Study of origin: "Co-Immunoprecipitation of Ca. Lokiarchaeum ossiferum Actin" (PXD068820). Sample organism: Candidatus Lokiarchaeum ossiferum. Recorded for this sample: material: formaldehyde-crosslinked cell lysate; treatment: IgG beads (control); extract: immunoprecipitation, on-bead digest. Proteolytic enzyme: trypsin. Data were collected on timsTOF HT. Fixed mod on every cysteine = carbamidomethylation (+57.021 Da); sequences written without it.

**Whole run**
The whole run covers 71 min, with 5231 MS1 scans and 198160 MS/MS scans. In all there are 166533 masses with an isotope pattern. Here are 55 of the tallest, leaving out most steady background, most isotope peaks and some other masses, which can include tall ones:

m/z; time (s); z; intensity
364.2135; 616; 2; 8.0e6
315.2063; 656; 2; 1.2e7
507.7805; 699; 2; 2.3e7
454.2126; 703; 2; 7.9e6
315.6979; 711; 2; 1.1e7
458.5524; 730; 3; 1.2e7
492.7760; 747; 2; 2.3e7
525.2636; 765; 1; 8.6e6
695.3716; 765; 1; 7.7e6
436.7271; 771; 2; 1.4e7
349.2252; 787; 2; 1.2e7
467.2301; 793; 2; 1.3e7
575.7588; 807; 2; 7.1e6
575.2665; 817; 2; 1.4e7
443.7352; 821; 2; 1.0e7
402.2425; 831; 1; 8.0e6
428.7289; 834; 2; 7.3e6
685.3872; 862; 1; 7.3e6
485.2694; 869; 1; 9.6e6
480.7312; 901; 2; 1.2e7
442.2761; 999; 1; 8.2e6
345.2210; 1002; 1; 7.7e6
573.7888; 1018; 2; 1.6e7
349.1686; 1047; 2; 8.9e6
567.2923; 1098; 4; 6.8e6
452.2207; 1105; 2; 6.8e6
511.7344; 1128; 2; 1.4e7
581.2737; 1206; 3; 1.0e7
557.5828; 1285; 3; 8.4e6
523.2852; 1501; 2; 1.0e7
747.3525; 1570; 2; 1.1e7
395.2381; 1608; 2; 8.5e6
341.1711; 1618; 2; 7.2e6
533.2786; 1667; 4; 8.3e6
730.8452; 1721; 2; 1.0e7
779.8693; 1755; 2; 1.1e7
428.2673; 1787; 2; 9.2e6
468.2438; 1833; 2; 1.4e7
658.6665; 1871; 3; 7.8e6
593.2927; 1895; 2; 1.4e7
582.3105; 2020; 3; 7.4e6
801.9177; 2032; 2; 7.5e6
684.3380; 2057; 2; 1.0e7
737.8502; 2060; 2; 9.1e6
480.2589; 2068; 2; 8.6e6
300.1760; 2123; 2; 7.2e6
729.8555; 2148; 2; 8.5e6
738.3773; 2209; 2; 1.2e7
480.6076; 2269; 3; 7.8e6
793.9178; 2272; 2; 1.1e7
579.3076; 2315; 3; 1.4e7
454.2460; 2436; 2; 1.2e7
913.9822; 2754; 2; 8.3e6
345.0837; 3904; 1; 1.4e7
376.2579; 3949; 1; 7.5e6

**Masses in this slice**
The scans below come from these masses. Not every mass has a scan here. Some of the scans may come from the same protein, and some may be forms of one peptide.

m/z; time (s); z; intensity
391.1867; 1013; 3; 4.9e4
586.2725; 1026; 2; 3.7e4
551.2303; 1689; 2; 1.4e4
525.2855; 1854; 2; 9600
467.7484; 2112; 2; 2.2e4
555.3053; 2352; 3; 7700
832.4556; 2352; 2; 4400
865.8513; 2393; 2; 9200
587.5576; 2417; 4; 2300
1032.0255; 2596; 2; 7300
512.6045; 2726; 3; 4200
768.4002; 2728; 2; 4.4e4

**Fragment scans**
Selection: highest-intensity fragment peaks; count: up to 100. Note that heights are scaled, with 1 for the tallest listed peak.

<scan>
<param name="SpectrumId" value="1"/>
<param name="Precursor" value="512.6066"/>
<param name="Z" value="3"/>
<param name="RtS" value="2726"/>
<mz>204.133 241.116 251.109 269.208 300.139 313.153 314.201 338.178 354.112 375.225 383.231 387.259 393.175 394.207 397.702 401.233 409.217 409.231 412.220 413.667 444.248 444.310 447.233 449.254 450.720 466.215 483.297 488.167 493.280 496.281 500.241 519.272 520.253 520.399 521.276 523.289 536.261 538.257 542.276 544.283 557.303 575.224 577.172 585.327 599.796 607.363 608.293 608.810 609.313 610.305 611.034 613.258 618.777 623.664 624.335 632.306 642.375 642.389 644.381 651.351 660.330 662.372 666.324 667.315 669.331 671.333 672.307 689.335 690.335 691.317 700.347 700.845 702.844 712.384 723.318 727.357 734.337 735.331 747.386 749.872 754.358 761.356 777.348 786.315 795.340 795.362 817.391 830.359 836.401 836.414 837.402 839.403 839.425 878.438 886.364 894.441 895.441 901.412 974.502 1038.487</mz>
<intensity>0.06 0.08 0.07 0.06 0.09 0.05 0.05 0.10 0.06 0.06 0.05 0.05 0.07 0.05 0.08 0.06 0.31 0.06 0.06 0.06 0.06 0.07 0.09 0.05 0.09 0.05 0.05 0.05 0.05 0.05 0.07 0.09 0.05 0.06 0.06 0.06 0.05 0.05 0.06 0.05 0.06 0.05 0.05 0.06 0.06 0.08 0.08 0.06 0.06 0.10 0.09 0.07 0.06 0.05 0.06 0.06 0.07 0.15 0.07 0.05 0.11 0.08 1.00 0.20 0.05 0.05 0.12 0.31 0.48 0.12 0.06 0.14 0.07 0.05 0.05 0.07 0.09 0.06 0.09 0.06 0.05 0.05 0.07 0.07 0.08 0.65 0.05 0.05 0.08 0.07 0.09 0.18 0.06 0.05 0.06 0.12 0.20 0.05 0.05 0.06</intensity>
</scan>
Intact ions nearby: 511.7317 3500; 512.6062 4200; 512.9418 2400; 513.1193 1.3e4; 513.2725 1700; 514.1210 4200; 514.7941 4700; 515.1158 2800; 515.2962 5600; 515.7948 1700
Sequence: AGVTTVIVEGAEAYR (confidence 0.90)
Protein: Dihydromethanophenazine:CoB--CoM heterodisulfide reductase subunit D (NEF87_000687, A0ABY6HLL8)
Marked peaks:
666.324  y6
795.362  y7
409.217  y3
642.389  b7
894.441  y8
338.178  y2
777.348  y7-H2O
412.220  b5-H2O
520.253  y4-H2O
538.257  y4

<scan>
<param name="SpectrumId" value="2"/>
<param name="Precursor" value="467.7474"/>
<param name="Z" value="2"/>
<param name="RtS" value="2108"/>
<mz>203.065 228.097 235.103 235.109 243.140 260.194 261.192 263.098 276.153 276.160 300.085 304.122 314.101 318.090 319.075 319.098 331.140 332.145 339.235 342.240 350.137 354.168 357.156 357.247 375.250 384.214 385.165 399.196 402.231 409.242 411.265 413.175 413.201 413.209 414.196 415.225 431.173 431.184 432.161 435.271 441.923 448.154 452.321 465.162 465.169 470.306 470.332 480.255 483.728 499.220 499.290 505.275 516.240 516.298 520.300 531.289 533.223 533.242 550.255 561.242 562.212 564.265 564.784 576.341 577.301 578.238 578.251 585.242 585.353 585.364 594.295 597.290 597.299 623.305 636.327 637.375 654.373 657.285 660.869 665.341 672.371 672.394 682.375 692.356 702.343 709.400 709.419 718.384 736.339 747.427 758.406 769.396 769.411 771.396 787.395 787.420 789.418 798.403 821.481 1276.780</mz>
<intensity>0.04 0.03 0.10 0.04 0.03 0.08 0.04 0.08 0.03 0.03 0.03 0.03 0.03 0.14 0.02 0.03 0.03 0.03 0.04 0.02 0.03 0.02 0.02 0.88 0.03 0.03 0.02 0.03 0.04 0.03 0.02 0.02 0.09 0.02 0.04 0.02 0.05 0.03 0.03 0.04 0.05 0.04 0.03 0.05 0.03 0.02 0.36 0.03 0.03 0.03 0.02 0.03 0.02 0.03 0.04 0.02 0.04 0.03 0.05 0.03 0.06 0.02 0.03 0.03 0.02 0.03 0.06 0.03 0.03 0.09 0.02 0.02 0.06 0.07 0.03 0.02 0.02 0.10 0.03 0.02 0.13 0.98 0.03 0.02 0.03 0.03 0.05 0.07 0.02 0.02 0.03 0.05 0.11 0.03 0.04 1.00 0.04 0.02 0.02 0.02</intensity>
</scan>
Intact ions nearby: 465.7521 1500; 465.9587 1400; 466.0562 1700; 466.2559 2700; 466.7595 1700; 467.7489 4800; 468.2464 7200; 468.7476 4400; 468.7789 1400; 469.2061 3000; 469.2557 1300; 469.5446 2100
Sequence: FDSDIPIK (confidence 0.99)
Protein: Dihydromethanophenazine:CoB--CoM heterodisulfide reductase subunit D (NEF87_000687, A0ABY6HLL8)
Marked peaks:
787.420  y7
672.394  y6
357.247  y3
470.332  y4
769.411  y7-H2O
657.285  b6-H2O
413.201  int(SDIP)
585.364  y5
260.194  y2
263.098  b2
578.251  b5
465.162  b4
550.255  a5
203.065  int(DS)
235.109  a2
350.137  b3
452.321  y4-H2O
654.373  y6-H2O

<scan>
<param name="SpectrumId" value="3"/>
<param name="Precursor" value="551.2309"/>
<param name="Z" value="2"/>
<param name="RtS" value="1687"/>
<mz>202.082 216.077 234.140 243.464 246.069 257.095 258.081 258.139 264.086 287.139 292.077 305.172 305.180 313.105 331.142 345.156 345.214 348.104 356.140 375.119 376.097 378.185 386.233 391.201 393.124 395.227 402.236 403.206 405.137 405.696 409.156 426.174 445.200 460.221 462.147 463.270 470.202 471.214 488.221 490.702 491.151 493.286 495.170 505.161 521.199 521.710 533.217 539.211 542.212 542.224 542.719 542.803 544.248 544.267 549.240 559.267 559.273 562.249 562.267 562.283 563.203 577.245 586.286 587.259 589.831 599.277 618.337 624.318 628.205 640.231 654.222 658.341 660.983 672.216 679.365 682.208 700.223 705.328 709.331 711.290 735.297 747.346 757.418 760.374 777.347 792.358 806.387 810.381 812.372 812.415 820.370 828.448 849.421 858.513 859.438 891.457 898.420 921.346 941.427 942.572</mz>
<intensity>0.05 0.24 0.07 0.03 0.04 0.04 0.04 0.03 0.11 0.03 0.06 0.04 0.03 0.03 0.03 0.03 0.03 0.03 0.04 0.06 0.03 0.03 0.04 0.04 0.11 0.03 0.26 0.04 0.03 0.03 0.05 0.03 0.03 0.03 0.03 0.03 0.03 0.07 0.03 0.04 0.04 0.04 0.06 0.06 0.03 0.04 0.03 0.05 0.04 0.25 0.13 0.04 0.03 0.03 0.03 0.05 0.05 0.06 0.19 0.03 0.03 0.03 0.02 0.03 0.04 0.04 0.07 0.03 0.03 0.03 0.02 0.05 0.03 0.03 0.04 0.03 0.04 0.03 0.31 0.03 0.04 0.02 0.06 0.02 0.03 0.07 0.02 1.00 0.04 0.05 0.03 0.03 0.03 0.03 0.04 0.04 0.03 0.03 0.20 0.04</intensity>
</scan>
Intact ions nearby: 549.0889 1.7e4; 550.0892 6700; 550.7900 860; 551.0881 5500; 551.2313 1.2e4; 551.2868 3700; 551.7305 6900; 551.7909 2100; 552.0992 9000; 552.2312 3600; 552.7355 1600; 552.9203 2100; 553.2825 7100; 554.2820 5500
Sequence: CMTFCPASK (confidence 0.99)
Protein: Dihydromethanophenazine:CoB--CoM heterodisulfide reductase subunit D (NEF87_000687, A0ABY6HLL8)
Marked peaks:
810.381  y7
709.331  y6
402.236  y4
542.224  prec-H2O^2
941.427  y8
562.267  y5
542.719  prec-NH3^2
393.124  b3
264.086  a2
471.214  y8^2
792.358  y7-H2O
292.077  b2
375.119  b3-H2O
409.156  int(TFC)
700.223  b5
544.248  y5-H2O
405.696  y7^2
305.180  y3
682.208  b5-H2O

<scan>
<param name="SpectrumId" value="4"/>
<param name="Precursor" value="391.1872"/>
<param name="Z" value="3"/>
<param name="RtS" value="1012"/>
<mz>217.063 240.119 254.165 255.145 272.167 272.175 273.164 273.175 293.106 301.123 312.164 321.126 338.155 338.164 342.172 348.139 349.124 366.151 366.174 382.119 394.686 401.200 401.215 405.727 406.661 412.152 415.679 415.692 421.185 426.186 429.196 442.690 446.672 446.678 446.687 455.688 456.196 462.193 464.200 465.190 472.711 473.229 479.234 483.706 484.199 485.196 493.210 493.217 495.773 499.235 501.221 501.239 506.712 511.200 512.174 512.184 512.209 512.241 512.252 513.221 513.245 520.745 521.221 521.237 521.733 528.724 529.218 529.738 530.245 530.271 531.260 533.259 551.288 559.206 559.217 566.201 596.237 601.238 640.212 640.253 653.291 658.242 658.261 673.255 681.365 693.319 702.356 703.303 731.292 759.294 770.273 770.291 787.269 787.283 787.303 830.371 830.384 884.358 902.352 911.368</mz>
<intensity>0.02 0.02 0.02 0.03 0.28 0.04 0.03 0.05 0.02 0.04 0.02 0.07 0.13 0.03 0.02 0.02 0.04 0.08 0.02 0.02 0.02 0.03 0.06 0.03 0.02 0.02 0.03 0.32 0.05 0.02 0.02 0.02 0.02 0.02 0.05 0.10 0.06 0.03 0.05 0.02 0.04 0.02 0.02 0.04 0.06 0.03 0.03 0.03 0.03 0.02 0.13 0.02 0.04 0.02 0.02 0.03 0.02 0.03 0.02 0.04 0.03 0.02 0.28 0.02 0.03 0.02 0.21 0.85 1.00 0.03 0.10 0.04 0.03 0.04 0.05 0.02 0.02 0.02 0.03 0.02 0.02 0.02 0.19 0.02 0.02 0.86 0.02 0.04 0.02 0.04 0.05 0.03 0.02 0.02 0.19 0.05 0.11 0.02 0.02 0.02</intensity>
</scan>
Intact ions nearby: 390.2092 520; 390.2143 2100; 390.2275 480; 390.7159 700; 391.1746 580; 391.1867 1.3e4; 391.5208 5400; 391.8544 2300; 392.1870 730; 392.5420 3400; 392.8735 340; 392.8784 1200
Sequence: LGGNHYEEPR (confidence 0.99)
Protein: Dihydromethanophenazine:CoB--CoM heterodisulfide reductase subunit D (NEF87_000687, A0ABY6HLL8)
Marked peaks:
530.245  y9^2+i
693.319  y5
529.738  y9^2
415.692  y6^2
521.221  y9-NH3^2
501.221  y8^2
338.155  y5-H2O^2
830.384  y6
366.151  int(GGNH)
401.215  y3
559.217  int(HYEE)
464.200  y7-NH3^2
272.175  y2
472.711  y7^2
513.221  y4-NH3
255.145  y2-NH3
240.119  b5^2
479.234  b5
342.172  b4
512.252  y4-H2O

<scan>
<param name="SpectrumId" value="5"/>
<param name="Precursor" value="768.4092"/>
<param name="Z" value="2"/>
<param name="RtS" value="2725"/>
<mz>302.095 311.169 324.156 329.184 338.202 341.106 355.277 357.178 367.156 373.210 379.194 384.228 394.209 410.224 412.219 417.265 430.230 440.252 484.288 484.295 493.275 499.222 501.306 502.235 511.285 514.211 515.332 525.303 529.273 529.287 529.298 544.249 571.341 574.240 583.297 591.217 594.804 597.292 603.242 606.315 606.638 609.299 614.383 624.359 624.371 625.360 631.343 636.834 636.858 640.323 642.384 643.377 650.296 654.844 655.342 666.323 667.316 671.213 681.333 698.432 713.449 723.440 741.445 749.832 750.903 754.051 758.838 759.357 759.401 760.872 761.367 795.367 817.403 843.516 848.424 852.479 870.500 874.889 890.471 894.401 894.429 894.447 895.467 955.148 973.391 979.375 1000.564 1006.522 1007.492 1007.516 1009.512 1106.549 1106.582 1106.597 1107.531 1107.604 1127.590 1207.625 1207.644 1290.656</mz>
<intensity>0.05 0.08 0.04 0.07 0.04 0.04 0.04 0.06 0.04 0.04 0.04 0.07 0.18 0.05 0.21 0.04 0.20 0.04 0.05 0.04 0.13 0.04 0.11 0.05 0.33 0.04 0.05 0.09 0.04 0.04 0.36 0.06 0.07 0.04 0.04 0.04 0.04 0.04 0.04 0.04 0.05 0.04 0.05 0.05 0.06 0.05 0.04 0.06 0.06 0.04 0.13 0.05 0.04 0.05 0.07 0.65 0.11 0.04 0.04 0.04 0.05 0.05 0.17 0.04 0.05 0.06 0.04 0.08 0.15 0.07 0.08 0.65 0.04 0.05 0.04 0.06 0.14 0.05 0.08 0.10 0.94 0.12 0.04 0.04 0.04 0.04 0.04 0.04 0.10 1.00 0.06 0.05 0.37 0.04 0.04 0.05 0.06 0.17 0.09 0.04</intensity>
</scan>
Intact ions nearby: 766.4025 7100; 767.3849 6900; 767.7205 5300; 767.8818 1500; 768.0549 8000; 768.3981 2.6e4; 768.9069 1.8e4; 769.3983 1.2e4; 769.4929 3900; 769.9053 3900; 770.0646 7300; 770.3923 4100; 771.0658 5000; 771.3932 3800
The same neutral mass as scan 1, at another charge and at about the same time. Recurring here: that scan's b7, y6, y7 and y8.
Sequence: AGVTTVIVEGAEAYR (confidence 0.99)
Protein: Dihydromethanophenazine:CoB--CoM heterodisulfide reductase subunit D (NEF87_000687, A0ABY6HLL8)
Marked peaks:
1007.516  y9
894.429  y8
795.367  y7
666.323  y6
1106.582  y10
529.298  b6
511.285  b6-H2O
412.219  b5-H2O
430.230  b5
741.445  b8
1207.625  y11
759.401  prec-H2O^2
870.500  b9
642.384  b7
501.306  a6
311.169  b4-H2O
655.342  y12^2+i
329.184  b4
624.371  b7-H2O
852.479  b9-H2O
1127.590  b12
357.178  int(VEGA)
614.383  a7
723.440  b8-H2O
654.844  y12^2
1290.656  y12-H2O
609.299  y5

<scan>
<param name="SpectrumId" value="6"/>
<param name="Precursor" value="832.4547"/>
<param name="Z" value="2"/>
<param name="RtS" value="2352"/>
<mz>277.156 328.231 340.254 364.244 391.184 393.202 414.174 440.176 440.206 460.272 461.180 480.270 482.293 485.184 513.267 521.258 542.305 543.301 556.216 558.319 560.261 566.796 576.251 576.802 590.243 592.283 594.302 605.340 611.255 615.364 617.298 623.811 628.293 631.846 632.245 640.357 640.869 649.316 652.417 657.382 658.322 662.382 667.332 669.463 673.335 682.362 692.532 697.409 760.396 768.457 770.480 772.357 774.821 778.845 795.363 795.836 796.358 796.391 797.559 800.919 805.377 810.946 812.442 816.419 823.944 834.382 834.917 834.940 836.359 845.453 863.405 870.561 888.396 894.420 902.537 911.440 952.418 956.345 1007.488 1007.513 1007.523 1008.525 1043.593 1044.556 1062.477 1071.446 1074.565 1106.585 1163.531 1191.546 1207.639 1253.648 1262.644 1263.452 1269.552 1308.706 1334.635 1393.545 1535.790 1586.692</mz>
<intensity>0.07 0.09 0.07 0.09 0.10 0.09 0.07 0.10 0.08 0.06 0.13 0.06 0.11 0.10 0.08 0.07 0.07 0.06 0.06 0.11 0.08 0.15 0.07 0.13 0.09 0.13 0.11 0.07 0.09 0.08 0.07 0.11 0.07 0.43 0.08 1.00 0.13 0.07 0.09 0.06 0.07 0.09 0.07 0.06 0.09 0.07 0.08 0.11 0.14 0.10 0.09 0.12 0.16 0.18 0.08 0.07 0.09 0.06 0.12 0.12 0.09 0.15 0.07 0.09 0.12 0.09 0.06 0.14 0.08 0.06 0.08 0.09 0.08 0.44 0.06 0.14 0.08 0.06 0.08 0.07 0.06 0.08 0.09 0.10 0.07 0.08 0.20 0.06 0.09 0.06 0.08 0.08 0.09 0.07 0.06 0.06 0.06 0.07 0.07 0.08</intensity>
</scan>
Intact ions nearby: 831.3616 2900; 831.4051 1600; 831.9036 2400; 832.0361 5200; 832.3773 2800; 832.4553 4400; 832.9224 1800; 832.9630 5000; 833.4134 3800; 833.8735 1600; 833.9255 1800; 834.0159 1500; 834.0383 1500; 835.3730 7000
Compared with scan 5, the neutral mass is about 128.09 Da heavier. Shared peaks include scan 5's y7, y8, y9, y10 and y11. Moved by the same mass: that scan's b5 to 558.319 (b6 here), b6 to 657.382 (b7 here), b7 to 770.480 (b8 here).
Sequence: KAGVTTVIVEGAEAYR (confidence 0.90)
Protein: Dihydromethanophenazine:CoB--CoM heterodisulfide reductase subunit D (NEF87_000687, A0ABY6HLL8)
Marked peaks:
640.357  b7-NH3
894.420  y8
592.283  y5-NH3
823.944  prec-NH3^2
558.319  b6
770.480  b8
1207.639  y11
795.363  y7
1008.525  y9+i
1535.790  y15
1007.513  y9
657.382  b7
1106.585  y10
1308.706  y12

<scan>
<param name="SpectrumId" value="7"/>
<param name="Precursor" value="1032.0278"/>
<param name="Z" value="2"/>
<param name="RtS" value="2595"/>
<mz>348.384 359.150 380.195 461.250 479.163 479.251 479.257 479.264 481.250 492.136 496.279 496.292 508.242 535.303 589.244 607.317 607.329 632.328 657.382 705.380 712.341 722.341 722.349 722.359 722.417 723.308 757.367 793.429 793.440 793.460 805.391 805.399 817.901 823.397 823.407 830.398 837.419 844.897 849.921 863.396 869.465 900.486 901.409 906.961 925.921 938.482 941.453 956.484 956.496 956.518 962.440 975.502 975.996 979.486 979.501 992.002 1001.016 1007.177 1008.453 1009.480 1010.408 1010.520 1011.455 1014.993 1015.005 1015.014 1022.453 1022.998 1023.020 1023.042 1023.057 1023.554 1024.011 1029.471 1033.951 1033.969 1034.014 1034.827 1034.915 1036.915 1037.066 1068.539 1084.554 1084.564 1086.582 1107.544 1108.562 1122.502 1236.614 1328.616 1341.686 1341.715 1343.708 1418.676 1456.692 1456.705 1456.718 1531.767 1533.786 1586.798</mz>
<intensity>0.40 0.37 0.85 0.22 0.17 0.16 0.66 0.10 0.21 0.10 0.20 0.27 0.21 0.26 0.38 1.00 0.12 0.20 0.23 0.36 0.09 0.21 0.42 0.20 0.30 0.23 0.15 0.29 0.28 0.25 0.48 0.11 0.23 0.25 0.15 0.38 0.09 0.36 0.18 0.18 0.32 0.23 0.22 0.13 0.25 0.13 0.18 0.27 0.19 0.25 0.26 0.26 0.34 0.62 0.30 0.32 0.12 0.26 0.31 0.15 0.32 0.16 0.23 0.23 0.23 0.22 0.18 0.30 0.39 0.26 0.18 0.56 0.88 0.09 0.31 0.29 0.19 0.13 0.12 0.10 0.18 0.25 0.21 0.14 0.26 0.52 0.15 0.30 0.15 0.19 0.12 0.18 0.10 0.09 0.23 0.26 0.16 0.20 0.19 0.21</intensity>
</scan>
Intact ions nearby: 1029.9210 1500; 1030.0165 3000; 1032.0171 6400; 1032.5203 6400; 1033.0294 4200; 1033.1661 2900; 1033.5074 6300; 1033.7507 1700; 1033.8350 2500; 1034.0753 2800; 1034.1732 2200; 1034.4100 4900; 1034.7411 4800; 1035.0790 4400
Sequence: LHEVQDTGVQYFITTSPK (confidence 0.99)
Protein: Dihydromethanophenazine:CoB--CoM heterodisulfide reductase subunit D (NEF87_000687, A0ABY6HLL8)
Marked peaks:
607.317  b5
380.195  b3
979.486  b9
1107.544  b10
805.391  b7-H2O
722.349  b6
1023.020  prec-H2O^2
975.996  y17^2+i
793.440  y7
962.440  b9-NH3
975.502  y17^2
956.518  y8
823.397  b7
461.250  b4-H2O
1341.715  y12
863.396  b8-NH3
1456.718  y13
757.367  b13-NH3^2
1084.564  y9
938.482  y8-H2O
906.961  y16^2
479.264  b4

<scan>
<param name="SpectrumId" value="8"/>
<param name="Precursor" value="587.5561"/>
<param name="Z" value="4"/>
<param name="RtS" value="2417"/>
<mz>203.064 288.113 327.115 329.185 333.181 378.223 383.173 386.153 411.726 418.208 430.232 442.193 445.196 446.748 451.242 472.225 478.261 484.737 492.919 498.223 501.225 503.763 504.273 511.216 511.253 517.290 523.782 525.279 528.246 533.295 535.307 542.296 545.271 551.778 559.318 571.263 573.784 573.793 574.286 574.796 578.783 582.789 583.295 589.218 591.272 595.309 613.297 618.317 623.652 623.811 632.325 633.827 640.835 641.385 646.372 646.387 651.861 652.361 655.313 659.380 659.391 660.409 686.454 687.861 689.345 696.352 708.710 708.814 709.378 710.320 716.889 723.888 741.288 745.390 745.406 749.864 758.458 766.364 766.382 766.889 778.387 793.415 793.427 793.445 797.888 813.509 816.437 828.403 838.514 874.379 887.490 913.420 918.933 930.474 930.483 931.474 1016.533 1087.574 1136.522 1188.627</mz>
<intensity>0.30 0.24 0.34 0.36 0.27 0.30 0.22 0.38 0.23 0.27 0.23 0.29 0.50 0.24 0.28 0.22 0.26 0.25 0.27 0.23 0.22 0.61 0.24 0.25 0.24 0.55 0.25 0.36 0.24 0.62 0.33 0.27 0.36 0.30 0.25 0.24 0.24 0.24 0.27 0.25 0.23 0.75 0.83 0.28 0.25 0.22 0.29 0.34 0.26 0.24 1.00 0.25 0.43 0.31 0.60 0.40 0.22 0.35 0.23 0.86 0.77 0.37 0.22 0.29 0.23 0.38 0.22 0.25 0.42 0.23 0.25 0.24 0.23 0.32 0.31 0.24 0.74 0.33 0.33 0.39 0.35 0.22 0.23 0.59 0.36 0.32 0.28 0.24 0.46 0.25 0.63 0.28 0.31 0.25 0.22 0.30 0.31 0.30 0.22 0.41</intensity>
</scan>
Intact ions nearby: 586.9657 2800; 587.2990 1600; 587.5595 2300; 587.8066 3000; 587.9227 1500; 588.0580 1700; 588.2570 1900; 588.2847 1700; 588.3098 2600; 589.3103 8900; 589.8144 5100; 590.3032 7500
Sequence: QRLHEVQDTGVQYFITTSPK (confidence 0.90)
Protein: Dihydromethanophenazine:CoB--CoM heterodisulfide reductase subunit D (NEF87_000687, A0ABY6HLL8)
Marked peaks:
632.325  b11^2
583.295  prec-NH3^4
582.789  b10^2
533.295  y5
503.763  b8^2
646.372  y6
793.445  y7
517.290  b4-H2O
696.352  b12^2
545.271  b9-H2O^2
535.307  b4
745.406  b6-H2O
574.286  b10-NH3^2
623.811  b11-NH3^2
573.784  b10-H2O^2

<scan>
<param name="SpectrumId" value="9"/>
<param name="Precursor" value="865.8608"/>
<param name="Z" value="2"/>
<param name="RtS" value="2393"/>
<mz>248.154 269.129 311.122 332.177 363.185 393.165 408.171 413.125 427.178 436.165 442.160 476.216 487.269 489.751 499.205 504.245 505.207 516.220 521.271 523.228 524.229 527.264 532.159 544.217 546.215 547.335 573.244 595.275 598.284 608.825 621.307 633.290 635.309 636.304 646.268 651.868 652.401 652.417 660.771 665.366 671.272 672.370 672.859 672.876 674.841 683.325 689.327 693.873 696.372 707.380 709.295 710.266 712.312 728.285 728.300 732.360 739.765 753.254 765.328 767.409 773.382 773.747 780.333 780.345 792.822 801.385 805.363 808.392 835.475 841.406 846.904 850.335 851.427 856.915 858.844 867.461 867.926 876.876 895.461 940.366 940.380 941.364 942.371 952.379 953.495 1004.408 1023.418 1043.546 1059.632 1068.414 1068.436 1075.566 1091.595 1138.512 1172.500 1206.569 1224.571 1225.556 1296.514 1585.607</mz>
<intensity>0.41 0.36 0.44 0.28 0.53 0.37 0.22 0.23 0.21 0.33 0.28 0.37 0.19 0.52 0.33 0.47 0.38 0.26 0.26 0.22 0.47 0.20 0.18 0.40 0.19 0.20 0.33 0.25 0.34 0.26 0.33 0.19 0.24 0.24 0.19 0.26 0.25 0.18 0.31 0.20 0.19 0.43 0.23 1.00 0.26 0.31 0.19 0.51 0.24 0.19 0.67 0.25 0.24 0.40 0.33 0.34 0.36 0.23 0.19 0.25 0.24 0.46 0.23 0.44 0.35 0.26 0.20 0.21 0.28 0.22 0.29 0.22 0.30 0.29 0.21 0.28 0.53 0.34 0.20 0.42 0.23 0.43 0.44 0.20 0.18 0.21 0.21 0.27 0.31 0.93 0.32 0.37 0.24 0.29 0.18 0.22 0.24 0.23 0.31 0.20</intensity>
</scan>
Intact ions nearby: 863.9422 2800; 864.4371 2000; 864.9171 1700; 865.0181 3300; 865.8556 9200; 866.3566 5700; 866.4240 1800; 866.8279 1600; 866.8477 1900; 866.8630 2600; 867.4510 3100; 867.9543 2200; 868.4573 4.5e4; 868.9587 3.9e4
Sequence: FAGCNLQCAWCDTK (confidence 0.90)
Protein: 7-carboxy-7-deazaguanine synthase (queE, A0ABY6HL65)
Marked peaks:
1068.414  y8
709.295  y5
363.185  y3
942.371  y7+2i
941.364  y7+i
940.366  y7
505.207  y4-H2O
728.300  y11^2
436.165  b4
780.333  y6
523.228  y4
408.171  a4
1004.408  b9-H2O
646.268  b6-NH3

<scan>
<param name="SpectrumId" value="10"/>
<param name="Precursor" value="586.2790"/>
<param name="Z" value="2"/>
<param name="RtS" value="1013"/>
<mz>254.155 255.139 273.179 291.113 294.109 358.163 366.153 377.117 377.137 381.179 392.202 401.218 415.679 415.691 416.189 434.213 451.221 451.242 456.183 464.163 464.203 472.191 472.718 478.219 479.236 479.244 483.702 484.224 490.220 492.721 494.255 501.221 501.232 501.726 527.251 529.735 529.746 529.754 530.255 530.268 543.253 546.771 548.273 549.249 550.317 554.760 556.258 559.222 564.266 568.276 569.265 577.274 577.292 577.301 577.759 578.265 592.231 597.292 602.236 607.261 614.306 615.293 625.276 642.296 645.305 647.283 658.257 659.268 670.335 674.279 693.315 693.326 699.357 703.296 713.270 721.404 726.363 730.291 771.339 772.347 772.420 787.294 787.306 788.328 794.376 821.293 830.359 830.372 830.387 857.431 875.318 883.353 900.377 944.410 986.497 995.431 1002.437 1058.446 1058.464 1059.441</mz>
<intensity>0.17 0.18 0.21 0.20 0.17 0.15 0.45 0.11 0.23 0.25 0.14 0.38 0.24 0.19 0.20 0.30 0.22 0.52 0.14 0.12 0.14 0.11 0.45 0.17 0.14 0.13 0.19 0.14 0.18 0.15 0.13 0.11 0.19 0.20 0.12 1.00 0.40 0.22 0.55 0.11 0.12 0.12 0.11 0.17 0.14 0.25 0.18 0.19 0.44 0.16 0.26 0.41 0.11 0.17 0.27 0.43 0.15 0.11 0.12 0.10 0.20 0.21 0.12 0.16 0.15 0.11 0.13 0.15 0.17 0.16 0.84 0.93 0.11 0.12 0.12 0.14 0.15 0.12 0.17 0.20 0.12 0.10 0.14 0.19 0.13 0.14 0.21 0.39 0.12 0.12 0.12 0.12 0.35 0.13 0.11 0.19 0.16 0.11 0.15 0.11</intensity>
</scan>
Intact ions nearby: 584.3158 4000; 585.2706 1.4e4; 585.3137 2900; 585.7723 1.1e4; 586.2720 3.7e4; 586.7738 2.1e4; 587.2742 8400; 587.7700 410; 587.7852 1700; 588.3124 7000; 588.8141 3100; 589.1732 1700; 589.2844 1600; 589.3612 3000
The same neutral mass as scan 4, at another charge and at about the same time. Recurring here: scan 4's b5, y3, y5, y6, y6^2, y7^2, y8^2 and y9^2.
Sequence: LGGNHYEEPR (confidence 0.99)
Protein: Dihydromethanophenazine:CoB--CoM heterodisulfide reductase subunit D (NEF87_000687, A0ABY6HLL8)
Marked peaks:
529.735  y9^2
693.315  y5
530.255  y4
451.242  a5
366.153  int(GGNH)
472.718  y7^2
577.274  prec-H2O^2
830.372  y6
401.218  y3
900.377  b8
577.759  prec-NH3^2
614.306  a6
416.189  y6^2+i
415.691  y6^2
490.220  b9-H2O^2
771.339  b7
642.296  b6
492.721  y8-NH3^2
1058.464  y9
479.236  b5
464.203  y7-NH3^2
944.410  y7
625.276  b6-NH3
883.353  b8-NH3
472.191  int(GNHY)
501.221  y8^2

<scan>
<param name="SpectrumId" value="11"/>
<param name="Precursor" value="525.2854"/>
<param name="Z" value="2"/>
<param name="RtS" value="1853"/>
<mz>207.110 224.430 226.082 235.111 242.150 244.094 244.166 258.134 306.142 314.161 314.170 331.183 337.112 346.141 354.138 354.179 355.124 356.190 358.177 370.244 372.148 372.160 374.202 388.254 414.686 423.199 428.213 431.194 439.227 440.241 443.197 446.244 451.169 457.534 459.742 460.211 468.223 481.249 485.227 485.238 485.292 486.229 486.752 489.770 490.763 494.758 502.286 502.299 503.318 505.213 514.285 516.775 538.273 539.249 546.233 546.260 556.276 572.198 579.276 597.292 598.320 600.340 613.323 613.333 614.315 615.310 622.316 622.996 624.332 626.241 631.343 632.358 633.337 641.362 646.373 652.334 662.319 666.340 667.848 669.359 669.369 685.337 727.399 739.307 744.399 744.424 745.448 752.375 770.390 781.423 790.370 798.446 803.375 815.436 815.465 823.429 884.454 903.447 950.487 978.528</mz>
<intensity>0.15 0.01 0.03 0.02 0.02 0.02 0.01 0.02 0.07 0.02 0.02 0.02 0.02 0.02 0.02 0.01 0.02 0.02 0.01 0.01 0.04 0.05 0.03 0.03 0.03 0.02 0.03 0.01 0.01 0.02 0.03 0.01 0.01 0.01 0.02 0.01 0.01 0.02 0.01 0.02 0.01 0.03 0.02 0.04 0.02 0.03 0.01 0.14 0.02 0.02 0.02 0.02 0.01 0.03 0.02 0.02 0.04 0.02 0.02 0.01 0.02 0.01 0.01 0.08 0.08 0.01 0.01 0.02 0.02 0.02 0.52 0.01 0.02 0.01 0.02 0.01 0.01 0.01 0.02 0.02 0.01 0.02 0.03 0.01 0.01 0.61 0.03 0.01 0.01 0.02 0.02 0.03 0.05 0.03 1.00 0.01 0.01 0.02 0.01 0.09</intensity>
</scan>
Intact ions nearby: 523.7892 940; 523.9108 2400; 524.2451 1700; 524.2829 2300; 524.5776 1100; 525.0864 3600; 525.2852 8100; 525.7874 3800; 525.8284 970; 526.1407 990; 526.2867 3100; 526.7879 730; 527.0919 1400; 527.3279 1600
Sequence: AYAIENQLK (confidence 0.99)
Protein: Dihydromethanophenazine:CoB--CoM heterodisulfide reductase subunit D (NEF87_000687, A0ABY6HLL8)
Marked peaks:
815.465  y7
744.424  y6
631.343  y5
207.110  a2
502.299  y4
978.528  y8
614.315  y5-NH3
613.333  y5-H2O
306.142  b3
489.770  y8^2
428.213  int(AIEN)
798.446  y7-NH3
388.254  y3
226.082  int(EN-H2O)
727.399  y6-NH3
485.238  int(IENQ)
516.775  prec-NH3^2
314.170  int(AIE)
235.111  b2
244.094  int(EN)
481.249  y8-NH3^2
242.150  int(QL)
790.370  b7
903.447  b8
662.319  b6
370.244  y3-H2O

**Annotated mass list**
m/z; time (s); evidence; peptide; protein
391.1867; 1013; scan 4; LGGNHYEEPR; Dihydromethanophenazine:CoB--CoM heterodisulfide reductase subunit D (A0ABY6HLL8)
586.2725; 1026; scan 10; LGGNHYEEPR; Dihydromethanophenazine:CoB--CoM heterodisulfide reductase subunit D (A0ABY6HLL8)
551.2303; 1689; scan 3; CMTFCPASK; Dihydromethanophenazine:CoB--CoM heterodisulfide reductase subunit D (A0ABY6HLL8)
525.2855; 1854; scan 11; AYAIENQLK; Dihydromethanophenazine:CoB--CoM heterodisulfide reductase subunit D (A0ABY6HLL8)
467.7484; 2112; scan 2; FDSDIPIK; Dihydromethanophenazine:CoB--CoM heterodisulfide reductase subunit D (A0ABY6HLL8)
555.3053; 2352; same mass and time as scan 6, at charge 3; KAGVTTVIVEGAEAYR; Dihydromethanophenazine:CoB--CoM heterodisulfide reductase subunit D (A0ABY6HLL8)
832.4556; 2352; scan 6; KAGVTTVIVEGAEAYR; Dihydromethanophenazine:CoB--CoM heterodisulfide reductase subunit D (A0ABY6HLL8)
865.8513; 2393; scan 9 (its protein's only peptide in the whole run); FAGCNLQCAWCDTK; queE (rests on one peptide)
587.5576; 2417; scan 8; QRLHEVQDTGVQYFITTSPK; Dihydromethanophenazine:CoB--CoM heterodisulfide reductase subunit D (A0ABY6HLL8)
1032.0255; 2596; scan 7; LHEVQDTGVQYFITTSPK; Dihydromethanophenazine:CoB--CoM heterodisulfide reductase subunit D (A0ABY6HLL8)
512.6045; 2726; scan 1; AGVTTVIVEGAEAYR; Dihydromethanophenazine:CoB--CoM heterodisulfide reductase subunit D (A0ABY6HLL8)
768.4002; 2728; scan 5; AGVTTVIVEGAEAYR; Dihydromethanophenazine:CoB--CoM heterodisulfide reductase subunit D (A0ABY6HLL8)

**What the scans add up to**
- Scans 1, 2, 3, 4, 5, 6, 7, 8, 10 and 11: 8 peptides of Dihydromethanophenazine:CoB--CoM heterodisulfide reductase subunit D (NEF87_000687, A0ABY6HLL8). These scans cover residues 66-74, 90-98, 218-233, 287-296, 338-357 and 365-372 of its 383 residues.